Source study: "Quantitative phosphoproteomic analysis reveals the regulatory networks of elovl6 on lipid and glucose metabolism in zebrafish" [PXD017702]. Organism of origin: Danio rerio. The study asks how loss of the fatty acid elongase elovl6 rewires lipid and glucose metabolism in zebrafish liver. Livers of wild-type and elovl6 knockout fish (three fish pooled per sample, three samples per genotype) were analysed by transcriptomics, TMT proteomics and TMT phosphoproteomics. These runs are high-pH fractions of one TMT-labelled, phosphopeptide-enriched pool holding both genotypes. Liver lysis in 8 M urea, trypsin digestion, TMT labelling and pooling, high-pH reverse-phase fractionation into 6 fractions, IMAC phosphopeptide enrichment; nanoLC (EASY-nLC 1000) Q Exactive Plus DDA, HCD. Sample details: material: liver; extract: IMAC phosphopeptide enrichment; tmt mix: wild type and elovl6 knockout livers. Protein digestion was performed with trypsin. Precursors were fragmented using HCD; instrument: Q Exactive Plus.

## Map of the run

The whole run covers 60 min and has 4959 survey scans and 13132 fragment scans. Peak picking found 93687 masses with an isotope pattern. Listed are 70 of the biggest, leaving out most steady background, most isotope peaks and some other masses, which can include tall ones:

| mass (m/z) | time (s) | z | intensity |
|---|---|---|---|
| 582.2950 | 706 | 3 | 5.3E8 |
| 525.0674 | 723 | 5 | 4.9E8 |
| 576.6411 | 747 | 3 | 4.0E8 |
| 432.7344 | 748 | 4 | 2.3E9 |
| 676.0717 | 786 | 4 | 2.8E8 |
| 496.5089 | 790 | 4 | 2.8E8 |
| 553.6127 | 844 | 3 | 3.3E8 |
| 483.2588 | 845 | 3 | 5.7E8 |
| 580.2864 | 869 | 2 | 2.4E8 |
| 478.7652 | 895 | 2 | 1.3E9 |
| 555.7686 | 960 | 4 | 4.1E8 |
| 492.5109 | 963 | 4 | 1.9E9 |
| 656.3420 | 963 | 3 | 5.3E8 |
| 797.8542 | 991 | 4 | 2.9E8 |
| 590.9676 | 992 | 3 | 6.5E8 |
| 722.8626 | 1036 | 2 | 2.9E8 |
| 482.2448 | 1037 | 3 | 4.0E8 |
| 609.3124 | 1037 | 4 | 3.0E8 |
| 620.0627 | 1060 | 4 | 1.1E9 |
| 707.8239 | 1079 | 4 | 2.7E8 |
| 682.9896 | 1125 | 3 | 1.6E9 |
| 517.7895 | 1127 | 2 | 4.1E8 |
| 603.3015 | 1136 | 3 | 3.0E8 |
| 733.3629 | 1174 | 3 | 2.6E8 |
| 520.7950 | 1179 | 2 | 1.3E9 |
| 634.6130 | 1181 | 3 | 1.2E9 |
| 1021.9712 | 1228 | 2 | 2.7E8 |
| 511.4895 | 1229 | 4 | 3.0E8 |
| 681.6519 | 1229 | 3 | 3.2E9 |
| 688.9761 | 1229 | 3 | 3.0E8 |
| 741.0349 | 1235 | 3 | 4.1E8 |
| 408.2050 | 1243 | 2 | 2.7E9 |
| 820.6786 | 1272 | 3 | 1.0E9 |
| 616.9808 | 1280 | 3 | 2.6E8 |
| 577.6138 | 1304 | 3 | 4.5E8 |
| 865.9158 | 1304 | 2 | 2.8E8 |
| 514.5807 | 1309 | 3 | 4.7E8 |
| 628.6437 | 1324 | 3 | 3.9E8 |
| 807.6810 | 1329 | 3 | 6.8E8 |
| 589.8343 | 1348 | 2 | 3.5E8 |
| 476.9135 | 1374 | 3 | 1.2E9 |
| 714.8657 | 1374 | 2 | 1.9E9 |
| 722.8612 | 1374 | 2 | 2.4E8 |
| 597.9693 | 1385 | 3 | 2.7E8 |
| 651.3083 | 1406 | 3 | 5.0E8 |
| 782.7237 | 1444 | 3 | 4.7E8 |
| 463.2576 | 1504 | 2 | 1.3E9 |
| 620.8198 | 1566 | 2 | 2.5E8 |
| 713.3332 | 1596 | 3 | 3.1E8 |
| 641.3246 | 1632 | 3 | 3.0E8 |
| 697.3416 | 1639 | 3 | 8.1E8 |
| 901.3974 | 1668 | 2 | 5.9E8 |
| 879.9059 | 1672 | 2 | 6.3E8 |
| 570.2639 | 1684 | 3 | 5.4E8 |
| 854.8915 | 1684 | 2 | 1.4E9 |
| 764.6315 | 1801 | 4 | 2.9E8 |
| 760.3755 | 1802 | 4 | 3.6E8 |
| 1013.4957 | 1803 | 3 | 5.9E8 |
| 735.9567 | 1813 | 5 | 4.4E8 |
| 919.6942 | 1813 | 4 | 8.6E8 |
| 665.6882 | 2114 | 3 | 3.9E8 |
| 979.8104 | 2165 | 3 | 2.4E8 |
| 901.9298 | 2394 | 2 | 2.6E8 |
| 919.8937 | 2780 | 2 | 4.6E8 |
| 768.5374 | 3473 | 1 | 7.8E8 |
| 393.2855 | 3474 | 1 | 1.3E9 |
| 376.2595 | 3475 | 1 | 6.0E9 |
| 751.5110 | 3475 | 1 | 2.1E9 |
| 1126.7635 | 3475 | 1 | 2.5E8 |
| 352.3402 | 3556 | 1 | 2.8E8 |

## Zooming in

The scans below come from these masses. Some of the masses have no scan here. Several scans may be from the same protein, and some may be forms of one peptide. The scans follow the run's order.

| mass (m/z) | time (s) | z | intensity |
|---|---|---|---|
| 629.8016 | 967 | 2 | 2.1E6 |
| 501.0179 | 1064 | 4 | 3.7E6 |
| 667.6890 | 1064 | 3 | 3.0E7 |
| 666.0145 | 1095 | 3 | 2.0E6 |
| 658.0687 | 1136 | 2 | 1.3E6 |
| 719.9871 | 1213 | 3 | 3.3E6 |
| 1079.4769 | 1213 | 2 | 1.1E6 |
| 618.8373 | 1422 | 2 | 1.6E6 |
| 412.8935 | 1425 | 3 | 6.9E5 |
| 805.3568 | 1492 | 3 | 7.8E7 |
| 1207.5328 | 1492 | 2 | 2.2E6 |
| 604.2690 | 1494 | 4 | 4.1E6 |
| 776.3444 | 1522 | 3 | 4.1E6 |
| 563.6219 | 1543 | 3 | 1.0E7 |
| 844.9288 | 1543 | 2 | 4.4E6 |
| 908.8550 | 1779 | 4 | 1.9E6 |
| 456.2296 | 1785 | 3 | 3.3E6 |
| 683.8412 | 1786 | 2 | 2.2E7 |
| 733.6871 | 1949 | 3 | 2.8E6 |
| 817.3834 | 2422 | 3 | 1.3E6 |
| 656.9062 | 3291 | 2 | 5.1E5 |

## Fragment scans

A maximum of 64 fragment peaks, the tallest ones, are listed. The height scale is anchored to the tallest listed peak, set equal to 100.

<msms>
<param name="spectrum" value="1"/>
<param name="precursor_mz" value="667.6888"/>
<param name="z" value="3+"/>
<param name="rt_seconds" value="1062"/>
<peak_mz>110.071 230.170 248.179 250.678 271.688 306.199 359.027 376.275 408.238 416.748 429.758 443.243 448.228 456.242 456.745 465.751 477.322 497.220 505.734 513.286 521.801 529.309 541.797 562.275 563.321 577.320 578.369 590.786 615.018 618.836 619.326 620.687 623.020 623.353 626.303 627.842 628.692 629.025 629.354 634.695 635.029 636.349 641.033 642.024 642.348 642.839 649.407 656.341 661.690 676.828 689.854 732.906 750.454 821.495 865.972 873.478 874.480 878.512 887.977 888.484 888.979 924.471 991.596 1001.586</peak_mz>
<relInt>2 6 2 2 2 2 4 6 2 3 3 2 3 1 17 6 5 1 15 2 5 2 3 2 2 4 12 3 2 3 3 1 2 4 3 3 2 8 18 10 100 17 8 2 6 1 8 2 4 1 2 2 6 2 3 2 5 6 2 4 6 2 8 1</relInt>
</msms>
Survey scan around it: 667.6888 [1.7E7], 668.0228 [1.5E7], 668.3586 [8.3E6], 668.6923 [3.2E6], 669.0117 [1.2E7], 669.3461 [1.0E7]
Call: [TMT6plex]-RRS[Phospho]GEDIGATATTK[TMT6plex] 99%
Fragment matches: [(376.28, "y1"), (477.32, "y2"), (578.37, "y3"), (649.41, "y4"), (750.45, "y5"), (821.50, "y6"), (878.51, "y7"), (991.60, "y8"), (271.69, "b2^2"), (505.73, "b6^2"), (562.28, "b7^2"), (590.79, "b8^2"), (626.30, "b9^2"), (676.83, "b10^2"), (306.20, "b3-98^2"), (456.75, "b6-98^2"), (497.22, "b6-17^2"), (513.29, "b7-98^2"), (541.80, "b8-98^2"), (577.32, "b9-98^2"), (627.84, "b10-98^2"), (635.03, "precursor-98^3"), (661.69, "precursor-18^3"), (230.17, "intact tag")]

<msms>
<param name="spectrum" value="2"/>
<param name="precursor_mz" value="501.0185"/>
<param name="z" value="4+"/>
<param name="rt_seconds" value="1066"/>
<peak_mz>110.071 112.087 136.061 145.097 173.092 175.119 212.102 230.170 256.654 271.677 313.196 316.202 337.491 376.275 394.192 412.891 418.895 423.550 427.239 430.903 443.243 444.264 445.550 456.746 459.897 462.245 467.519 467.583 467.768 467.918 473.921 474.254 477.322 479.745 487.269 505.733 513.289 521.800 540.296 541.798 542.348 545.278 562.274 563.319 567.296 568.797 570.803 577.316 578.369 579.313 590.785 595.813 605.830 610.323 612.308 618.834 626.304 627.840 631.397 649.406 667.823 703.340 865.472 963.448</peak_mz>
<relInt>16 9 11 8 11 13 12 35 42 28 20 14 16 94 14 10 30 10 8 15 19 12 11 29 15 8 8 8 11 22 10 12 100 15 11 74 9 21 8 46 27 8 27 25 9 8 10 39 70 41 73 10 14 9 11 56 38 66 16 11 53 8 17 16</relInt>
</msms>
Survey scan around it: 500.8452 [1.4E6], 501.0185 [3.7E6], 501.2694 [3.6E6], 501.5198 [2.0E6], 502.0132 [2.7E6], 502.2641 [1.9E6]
Same neutral mass as scan 1, in a different charge state and at about the same time. Recurring here: that scan's b6^2, b7^2, b8^2, b9^2, y1, y2, y3 and y4.
Call: [TMT6plex]-RRS[Phospho]GEDIGATATTK[TMT6plex] 99%
Fragment matches: [(376.28, "y1"), (477.32, "y2"), (578.37, "y3"), (649.41, "y4"), (505.73, "b6^2"), (337.49, "b6^3"), (562.27, "b7^2"), (590.79, "b8^2"), (394.19, "b8^3"), (626.30, "b9^2"), (631.40, "y4-18"), (316.20, "y4-18^2"), (456.75, "b6-98^2"), (513.29, "b7-98^2"), (541.80, "b8-98^2"), (577.32, "b9-98^2"), (627.84, "b10-98^2"), (667.82, "b10-18^2"), (703.34, "b11-18^2"), (145.10, "int. AT-28"), (173.09, "int. AT"), (112.09, "immonium R-17"), (230.17, "intact tag")]

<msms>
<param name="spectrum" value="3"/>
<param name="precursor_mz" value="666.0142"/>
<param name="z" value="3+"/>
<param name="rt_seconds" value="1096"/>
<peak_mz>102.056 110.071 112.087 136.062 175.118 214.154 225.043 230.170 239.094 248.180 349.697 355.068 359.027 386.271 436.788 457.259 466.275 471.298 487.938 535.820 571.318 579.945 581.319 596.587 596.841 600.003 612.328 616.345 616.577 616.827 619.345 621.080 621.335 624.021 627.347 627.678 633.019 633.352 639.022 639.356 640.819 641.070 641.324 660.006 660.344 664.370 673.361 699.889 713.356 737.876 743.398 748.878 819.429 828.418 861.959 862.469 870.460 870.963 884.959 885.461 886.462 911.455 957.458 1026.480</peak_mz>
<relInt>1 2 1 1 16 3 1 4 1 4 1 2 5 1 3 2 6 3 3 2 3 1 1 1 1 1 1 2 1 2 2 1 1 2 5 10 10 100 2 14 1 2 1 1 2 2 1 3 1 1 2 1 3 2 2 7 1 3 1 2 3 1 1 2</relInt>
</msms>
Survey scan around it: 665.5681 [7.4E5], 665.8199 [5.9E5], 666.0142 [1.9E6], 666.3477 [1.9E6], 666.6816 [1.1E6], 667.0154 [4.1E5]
Call: [TMT6plex]-RK[TMT6plex]ES[Phospho]EGAEAPLDR 99%
Fragment matches: [(175.12, "y1"), (571.32, "y5"), (828.42, "y8"), (957.46, "y9"), (386.27, "b1"), (436.79, "b3^2"), (713.36, "b8^2"), (748.88, "b9^2"), (911.46, "b12^2"), (1026.48, "y10-98"), (471.30, "b4-98^2"), (535.82, "b5-98^2"), (664.37, "b8-98^2"), (699.89, "b9-98^2"), (862.47, "b12-98^2"), (633.35, "precursor-98^3"), (660.01, "precursor-18^3"), (102.06, "immonium E"), (112.09, "immonium R-17"), (230.17, "intact tag"), (660.34, "precursor-18^3+i")]

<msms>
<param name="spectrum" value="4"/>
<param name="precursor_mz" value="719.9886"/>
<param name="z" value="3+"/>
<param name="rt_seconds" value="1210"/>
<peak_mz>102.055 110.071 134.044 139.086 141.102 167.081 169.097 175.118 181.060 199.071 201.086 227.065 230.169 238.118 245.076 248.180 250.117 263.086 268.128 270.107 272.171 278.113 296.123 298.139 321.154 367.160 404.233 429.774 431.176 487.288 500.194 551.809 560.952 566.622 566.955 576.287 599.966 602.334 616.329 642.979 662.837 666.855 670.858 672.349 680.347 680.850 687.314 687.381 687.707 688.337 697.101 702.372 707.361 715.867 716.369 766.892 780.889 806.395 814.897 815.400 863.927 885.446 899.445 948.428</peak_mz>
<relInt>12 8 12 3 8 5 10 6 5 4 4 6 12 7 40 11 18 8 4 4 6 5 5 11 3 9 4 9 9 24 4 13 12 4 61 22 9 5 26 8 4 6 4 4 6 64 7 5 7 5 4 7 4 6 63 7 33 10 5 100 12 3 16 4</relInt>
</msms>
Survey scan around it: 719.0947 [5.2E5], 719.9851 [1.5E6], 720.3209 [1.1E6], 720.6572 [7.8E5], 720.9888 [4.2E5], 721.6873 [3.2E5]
Call: [TMT6plex]-SSPK[TMT6plex]DEEEAES[Phospho]PAED 99%
Fragment matches: [(134.04, "y1"), (263.09, "y2"), (431.18, "y4"), (404.23, "b2"), (429.77, "b4^2"), (487.29, "b5^2"), (551.81, "b6^2"), (616.33, "b7^2"), (680.85, "b8^2"), (716.37, "b9^2"), (780.89, "b10^2"), (948.43, "b13^2"), (245.08, "y2-18"), (500.19, "y5-98"), (707.36, "b9-18^2"), (815.40, "b11-98^2"), (863.93, "b12-98^2"), (899.45, "b13-98^2"), (141.10, "int. PA-28"), (169.10, "int. PA"), (201.09, "int. EA"), (298.14, "int. PAE"), (602.33, "int. K[TMT6plex]DE"), (102.06, "immonium E"), (230.17, "intact tag")]

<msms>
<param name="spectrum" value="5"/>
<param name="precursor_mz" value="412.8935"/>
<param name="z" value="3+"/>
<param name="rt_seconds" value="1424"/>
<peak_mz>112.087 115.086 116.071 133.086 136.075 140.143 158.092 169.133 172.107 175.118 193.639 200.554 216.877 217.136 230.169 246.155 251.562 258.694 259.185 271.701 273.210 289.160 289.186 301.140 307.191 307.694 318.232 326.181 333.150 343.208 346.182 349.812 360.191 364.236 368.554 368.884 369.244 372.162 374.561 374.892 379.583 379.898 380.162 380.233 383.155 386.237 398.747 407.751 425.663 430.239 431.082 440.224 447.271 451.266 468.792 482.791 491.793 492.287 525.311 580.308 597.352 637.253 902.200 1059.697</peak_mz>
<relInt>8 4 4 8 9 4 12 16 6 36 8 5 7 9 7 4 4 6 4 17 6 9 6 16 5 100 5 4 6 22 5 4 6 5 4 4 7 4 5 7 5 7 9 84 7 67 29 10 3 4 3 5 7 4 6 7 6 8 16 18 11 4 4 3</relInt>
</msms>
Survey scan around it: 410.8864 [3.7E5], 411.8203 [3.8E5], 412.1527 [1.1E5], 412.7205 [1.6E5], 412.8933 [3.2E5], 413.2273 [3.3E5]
Call: [TMT6plex]-RLDIS[Phospho]PAR 99%
Fragment matches: [(175.12, "y1"), (246.16, "y2"), (343.21, "y3"), (172.11, "y3^2"), (193.64, "b1^2"), (307.69, "b3^2"), (364.24, "b4^2"), (158.09, "y1-17"), (326.18, "y3-17"), (525.31, "y5-98"), (597.35, "b3-17"), (398.75, "b5-98^2"), (447.27, "b6-98^2"), (482.79, "b7-98^2"), (380.23, "precursor-98^3"), (112.09, "immonium R-17"), (230.17, "intact tag")]

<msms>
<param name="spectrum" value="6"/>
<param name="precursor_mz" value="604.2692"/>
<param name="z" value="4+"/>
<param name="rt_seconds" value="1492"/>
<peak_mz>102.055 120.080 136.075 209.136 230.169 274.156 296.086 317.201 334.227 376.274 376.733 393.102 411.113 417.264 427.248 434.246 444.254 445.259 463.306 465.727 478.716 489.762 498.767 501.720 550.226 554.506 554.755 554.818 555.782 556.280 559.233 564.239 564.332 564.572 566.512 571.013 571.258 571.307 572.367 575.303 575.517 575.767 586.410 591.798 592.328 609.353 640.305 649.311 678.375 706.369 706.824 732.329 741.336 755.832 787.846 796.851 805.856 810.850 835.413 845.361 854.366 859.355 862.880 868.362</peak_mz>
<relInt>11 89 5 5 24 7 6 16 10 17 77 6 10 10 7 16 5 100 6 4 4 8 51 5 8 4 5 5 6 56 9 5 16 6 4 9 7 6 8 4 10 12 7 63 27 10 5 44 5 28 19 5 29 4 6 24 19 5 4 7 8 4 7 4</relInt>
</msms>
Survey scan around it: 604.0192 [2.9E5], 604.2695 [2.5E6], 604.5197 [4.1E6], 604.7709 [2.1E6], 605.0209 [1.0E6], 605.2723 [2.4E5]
Call: [TMT6plex]-SQFNES[Phospho]DDADEDYGRK[TMT6plex] 99%
Fragment matches: [(376.27, "y1"), (376.73, "y4^2"), (434.25, "y5^2"), (498.77, "y6^2"), (556.28, "y7^2"), (591.80, "y8^2"), (649.31, "y9^2"), (706.82, "y10^2"), (317.20, "b1"), (445.26, "b2"), (592.33, "b3"), (706.37, "b4"), (835.41, "b5"), (572.37, "y3-17"), (489.76, "y6-18^2"), (640.31, "y9-18^2"), (741.34, "y11-98^2"), (805.86, "y12-98^2"), (862.88, "y13-98^2"), (427.25, "b2-18"), (575.30, "b3-17"), (417.26, "a2"), (564.33, "a3"), (678.38, "a4"), (102.06, "immonium E"), (120.08, "immonium F"), (136.08, "immonium Y"), (230.17, "intact tag")]

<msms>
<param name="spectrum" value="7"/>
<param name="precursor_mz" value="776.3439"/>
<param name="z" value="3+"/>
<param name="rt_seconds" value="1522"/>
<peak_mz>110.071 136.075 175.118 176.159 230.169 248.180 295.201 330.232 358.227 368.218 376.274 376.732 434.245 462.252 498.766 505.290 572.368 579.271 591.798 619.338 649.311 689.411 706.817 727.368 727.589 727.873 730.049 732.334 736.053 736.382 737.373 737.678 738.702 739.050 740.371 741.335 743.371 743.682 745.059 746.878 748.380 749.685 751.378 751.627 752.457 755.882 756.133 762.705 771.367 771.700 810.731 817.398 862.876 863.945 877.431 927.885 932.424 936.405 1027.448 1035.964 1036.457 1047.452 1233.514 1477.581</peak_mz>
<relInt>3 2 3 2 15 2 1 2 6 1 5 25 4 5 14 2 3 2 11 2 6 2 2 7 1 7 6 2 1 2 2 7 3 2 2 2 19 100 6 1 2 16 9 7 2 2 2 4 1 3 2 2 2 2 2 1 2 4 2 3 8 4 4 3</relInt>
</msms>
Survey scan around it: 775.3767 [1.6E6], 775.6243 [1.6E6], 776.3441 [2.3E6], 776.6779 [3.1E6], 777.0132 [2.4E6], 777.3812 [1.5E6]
Against scan 6, this peptide measures about 87.04 Da lighter. The peaks in common include that scan's y1, y4^2, y5^2, y6^2, y8^2, y9^2 and y10^2. Shifted by that mass: that scan's b2 to 358.23 (b1 here), b3 to 505.29 (b2 here), b4 to 619.34 (b3 here), b5 to 748.38 (b4 here).
Call: [TMT6plex]-QFNES[Phospho]DDADEDYGRK[TMT6plex] 99%
Fragment matches: [(376.27, "y1"), (295.20, "y3^2"), (752.46, "y4"), (376.73, "y4^2"), (434.25, "y5^2"), (498.77, "y6^2"), (591.80, "y8^2"), (649.31, "y9^2"), (706.82, "y10^2"), (358.23, "b1"), (505.29, "b2"), (619.34, "b3"), (748.38, "b4"), (572.37, "y3-17"), (368.22, "y4-17^2"), (741.34, "y11-98^2"), (862.88, "y13-98^2"), (936.41, "y14-98^2"), (817.40, "b5-98"), (932.42, "b6-98"), (1047.45, "b7-98"), (1233.51, "b9-98"), (1477.58, "b11-98"), (330.23, "a1"), (743.68, "precursor-98^3"), (136.08, "immonium Y"), (230.17, "intact tag")]

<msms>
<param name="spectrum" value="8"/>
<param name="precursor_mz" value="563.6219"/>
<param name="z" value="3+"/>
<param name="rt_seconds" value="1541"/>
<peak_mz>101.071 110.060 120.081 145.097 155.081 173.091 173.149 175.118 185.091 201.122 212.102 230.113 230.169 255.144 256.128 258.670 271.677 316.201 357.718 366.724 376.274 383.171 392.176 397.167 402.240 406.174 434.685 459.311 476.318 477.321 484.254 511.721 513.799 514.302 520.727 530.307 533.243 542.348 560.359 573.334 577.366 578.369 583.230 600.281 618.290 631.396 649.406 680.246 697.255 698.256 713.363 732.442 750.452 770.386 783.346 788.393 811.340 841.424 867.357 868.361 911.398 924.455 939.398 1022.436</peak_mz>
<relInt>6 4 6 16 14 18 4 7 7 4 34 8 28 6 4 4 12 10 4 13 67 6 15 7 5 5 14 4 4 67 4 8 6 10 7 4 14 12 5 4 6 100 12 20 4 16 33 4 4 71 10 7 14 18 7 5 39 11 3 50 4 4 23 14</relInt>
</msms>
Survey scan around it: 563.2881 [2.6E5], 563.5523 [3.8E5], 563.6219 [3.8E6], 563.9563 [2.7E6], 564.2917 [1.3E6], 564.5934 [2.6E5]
Compared with scan 1, the neutral mass is about 312.20 Da lighter. Shared peaks include scan 1's y1, y2, y3, y4 and y5.
Call: [TMT6plex]-S[Phospho]GEDIGATATTK[TMT6plex] 99%
Fragment matches: [(376.27, "y1"), (477.32, "y2"), (578.37, "y3"), (649.41, "y4"), (750.45, "y5"), (397.17, "b1"), (583.23, "b3"), (698.26, "b4"), (811.34, "b5"), (868.36, "b6"), (939.40, "b7"), (459.31, "y2-18"), (560.36, "y3-18"), (631.40, "y4-18"), (316.20, "y4-18^2"), (732.44, "y5-18"), (366.72, "y5-18^2"), (402.24, "y6-18^2"), (600.28, "b4-98"), (680.25, "b4-18"), (713.36, "b5-98"), (770.39, "b6-98"), (841.42, "b7-98"), (1022.44, "b8-18"), (783.35, "a5"), (911.40, "a7"), (145.10, "int. AT-28"), (155.08, "int. AT-18"), (173.09, "int. AT"), (212.10, "int. GAT-18"), (230.11, "int. GAT"), (230.17, "intact tag")]

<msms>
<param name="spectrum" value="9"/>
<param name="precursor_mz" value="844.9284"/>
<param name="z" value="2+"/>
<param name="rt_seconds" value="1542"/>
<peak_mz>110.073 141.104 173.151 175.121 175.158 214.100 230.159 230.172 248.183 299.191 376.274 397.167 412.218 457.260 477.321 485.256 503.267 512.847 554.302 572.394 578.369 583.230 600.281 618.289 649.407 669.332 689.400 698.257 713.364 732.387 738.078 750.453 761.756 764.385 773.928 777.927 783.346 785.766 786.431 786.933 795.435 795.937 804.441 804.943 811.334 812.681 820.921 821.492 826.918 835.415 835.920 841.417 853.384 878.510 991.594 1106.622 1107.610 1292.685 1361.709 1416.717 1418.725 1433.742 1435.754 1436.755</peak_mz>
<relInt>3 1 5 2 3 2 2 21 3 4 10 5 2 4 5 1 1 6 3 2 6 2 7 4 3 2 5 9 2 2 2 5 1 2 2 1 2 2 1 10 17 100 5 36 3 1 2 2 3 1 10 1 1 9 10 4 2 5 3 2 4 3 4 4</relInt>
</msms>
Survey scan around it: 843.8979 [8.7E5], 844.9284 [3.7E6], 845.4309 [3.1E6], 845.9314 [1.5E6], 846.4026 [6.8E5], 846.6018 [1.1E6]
Same neutral mass as scan 8, at another charge and at about the same time. The peaks in common include scan 8's b3, b4, b5, y1, y2, y3, y4 and y5.
Call: [TMT6plex]-S[Phospho]GEDIGATATTK[TMT6plex] 99%
Fragment matches: [(376.27, "y1"), (477.32, "y2"), (578.37, "y3"), (649.41, "y4"), (750.45, "y5"), (821.49, "y6"), (878.51, "y7"), (991.59, "y8"), (1106.62, "y9"), (1292.69, "y11"), (397.17, "b1"), (583.23, "b3"), (698.26, "b4"), (811.33, "b5"), (485.26, "b3-98"), (600.28, "b4-98"), (713.36, "b5-98"), (841.42, "b7-98"), (783.35, "a5"), (795.94, "precursor-98^2"), (835.92, "precursor-18^2")]

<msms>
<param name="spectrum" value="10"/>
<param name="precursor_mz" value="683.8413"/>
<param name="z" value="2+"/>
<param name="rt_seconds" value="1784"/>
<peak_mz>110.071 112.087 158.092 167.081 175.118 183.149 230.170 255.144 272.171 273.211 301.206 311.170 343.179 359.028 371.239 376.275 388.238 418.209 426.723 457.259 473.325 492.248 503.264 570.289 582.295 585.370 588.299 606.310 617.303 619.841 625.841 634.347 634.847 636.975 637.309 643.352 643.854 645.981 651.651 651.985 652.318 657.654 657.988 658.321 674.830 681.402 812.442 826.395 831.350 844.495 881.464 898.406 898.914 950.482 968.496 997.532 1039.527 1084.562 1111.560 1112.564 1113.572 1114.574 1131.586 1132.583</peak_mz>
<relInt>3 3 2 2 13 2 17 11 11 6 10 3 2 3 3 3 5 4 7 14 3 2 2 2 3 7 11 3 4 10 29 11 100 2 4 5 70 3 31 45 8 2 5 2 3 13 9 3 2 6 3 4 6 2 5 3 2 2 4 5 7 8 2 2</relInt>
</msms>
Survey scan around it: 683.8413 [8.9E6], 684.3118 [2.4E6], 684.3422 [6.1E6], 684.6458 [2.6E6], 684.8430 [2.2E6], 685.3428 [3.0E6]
Call: [TMT6plex]-ASS[Phospho]MPVNVPR 99%
Fragment matches: [(175.12, "y1"), (272.17, "y2"), (371.24, "y3"), (681.40, "y6"), (812.44, "y7"), (301.21, "b1"), (388.24, "b2"), (158.09, "y1-17"), (255.14, "y2-17"), (881.46, "y8-98"), (968.50, "y9-98"), (457.26, "b3-98"), (588.30, "b4-98"), (997.53, "b8-98"), (273.21, "a1"), (634.85, "precursor-98^2"), (674.83, "precursor-18^2"), (311.17, "int. PVN"), (112.09, "immonium R-17"), (230.17, "intact tag")]

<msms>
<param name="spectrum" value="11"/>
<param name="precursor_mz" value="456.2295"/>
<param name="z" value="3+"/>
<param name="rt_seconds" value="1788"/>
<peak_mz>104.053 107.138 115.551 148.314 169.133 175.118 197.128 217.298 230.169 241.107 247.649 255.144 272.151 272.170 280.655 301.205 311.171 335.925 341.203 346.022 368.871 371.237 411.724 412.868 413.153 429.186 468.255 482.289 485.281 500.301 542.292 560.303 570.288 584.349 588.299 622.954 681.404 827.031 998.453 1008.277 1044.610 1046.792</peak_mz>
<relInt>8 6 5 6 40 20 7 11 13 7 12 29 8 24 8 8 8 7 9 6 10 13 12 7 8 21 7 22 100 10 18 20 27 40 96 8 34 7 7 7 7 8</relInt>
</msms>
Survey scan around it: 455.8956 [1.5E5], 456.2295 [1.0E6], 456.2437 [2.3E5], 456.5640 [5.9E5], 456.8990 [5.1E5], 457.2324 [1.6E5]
The same neutral mass as scan 10, at another charge and at about the same time. Recurring here: that scan's b1, y1, y2, y3 and y6.
Call: [TMT6plex]-ASS[Phospho]MPVNVPR 60%; or [TMT6plex]-AS[Phospho]SMPVNVPR 40%
Same sequence; the site is what is uncertain.
Fragment matches for the leading candidate: [(175.12, "y1"), (272.17, "y2"), (371.24, "y3"), (485.28, "y4"), (584.35, "y5"), (681.40, "y6"), (341.20, "y6^2"), (301.21, "b1"), (255.14, "y2-17"), (468.26, "y4-17"), (588.30, "b4-98"), (169.13, "int. PV-28"), (197.13, "int. PV"), (311.17, "int. PVN"), (104.05, "immonium M"), (230.17, "intact tag")]

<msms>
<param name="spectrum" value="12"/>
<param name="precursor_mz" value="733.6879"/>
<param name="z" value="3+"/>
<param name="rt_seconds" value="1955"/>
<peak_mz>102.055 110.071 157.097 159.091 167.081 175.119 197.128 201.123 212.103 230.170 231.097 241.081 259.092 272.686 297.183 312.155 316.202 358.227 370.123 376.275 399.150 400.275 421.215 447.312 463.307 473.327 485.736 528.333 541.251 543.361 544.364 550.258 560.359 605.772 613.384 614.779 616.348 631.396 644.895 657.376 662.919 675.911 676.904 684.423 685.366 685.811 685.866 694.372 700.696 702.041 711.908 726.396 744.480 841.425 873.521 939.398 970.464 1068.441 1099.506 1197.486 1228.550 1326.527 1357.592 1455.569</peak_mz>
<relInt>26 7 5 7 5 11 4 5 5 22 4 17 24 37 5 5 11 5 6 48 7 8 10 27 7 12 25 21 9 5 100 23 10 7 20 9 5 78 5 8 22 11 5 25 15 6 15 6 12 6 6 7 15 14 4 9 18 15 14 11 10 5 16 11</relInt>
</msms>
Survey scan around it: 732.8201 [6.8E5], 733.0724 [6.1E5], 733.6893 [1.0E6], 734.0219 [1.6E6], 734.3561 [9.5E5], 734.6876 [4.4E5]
Call: [TMT6plex]-GLQES[Phospho]DEEEEISPAK[TMT6plex] 99%
Fragment matches: [(376.28, "y1"), (447.31, "y2"), (544.36, "y3"), (272.69, "y3^2"), (631.40, "y4"), (316.20, "y4^2"), (744.48, "y5"), (873.52, "y6"), (400.28, "b2"), (528.33, "b3"), (657.38, "b4"), (939.40, "b6"), (1068.44, "b7"), (1197.49, "b8"), (1326.53, "b9"), (1455.57, "b10"), (613.38, "y4-18"), (726.40, "b5-98"), (841.43, "b6-98"), (970.46, "b7-98"), (1099.51, "b8-98"), (1228.55, "b9-98"), (1357.59, "b10-98"), (201.12, "int. IS"), (231.10, "int. EE-28"), (241.08, "int. EE-18"), (259.09, "int. EE"), (102.06, "immonium E"), (230.17, "intact tag")]

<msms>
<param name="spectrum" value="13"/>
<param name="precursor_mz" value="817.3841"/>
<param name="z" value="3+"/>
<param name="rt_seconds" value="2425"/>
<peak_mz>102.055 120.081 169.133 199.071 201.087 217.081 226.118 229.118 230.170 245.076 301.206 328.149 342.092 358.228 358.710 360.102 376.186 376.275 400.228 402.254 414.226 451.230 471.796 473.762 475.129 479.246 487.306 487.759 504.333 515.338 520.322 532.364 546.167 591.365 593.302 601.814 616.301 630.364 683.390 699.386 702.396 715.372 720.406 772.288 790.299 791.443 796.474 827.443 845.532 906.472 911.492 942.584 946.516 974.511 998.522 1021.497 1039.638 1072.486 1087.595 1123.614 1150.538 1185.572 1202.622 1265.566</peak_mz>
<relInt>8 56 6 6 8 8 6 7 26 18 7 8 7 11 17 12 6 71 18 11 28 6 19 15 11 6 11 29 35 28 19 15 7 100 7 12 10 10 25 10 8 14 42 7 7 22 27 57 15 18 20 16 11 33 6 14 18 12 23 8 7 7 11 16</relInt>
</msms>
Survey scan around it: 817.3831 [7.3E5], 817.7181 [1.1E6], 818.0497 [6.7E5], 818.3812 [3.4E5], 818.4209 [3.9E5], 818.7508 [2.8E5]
Call: unknown

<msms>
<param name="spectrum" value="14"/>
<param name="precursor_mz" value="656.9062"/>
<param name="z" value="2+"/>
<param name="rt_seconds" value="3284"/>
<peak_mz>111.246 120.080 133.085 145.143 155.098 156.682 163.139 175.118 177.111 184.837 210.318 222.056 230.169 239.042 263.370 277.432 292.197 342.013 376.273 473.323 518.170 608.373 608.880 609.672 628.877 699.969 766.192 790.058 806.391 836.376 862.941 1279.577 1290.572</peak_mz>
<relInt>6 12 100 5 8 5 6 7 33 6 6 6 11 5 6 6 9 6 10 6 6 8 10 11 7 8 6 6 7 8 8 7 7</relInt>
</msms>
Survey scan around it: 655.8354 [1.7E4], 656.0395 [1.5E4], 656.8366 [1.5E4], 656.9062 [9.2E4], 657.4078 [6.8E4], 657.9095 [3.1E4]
Call: unassigned

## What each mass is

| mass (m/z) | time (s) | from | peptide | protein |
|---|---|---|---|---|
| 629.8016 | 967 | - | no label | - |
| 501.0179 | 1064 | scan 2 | [TMT6plex]-RRS[Phospho]GEDIGATATTK[TMT6plex] | api5 |
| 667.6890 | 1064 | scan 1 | [TMT6plex]-RRS[Phospho]GEDIGATATTK[TMT6plex] | api5 |
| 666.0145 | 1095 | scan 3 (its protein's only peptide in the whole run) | [TMT6plex]-RK[TMT6plex]ES[Phospho]EGAEAPLDR | scaf11 (rests on one peptide) |
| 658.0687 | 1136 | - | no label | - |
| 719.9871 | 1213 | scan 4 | [TMT6plex]-SSPK[TMT6plex]DEEEAES[Phospho]PAED | nucks1a |
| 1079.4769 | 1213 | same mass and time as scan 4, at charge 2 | [TMT6plex]-SSPK[TMT6plex]DEEEAES[Phospho]PAED | nucks1a |
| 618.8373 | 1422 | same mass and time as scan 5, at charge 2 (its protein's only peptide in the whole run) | [TMT6plex]-RLDIS[Phospho]PAR | crybg1b (rests on one peptide) |
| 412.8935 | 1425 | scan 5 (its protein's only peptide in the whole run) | [TMT6plex]-RLDIS[Phospho]PAR | crybg1b (rests on one peptide) |
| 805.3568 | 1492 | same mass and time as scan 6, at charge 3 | [TMT6plex]-SQFNES[Phospho]DDADEDYGRK[TMT6plex] | nucks1a |
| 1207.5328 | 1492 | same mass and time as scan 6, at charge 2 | [TMT6plex]-SQFNES[Phospho]DDADEDYGRK[TMT6plex] | nucks1a |
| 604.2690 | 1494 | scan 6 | [TMT6plex]-SQFNES[Phospho]DDADEDYGRK[TMT6plex] | nucks1a |
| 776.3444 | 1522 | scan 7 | [TMT6plex]-QFNES[Phospho]DDADEDYGRK[TMT6plex] | nucks1a |
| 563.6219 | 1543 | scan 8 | [TMT6plex]-S[Phospho]GEDIGATATTK[TMT6plex] | api5 |
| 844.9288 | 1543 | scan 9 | [TMT6plex]-S[Phospho]GEDIGATATTK[TMT6plex] | api5 |
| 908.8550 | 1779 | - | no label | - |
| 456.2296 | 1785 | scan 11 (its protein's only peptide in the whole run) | [TMT6plex]-ASS[Phospho]MPVNVPR (site uncertain) | kank4 (rests on one peptide) |
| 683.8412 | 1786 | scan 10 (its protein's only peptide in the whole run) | [TMT6plex]-ASS[Phospho]MPVNVPR | kank4 (rests on one peptide) |
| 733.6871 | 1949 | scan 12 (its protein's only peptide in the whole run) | [TMT6plex]-GLQES[Phospho]DEEEEISPAK[TMT6plex] | nup98 (rests on one peptide) |
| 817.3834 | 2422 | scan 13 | no label | - |
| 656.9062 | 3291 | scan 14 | no label | - |

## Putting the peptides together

- Scans 1, 2, 8 and 9: 2 peptides of Apoptosis inhibitor 5 (api5, R4GDP5). These scans cover residues 459-472 of its 529 residues.
- Scans 4, 6 and 7: 3 peptides of Nuclear casein kinase and cyclin-dependent kinase substrate 1 (nucks1a, Q66I37). These scans cover residues 14-29 and 248-262 of its 305 residues.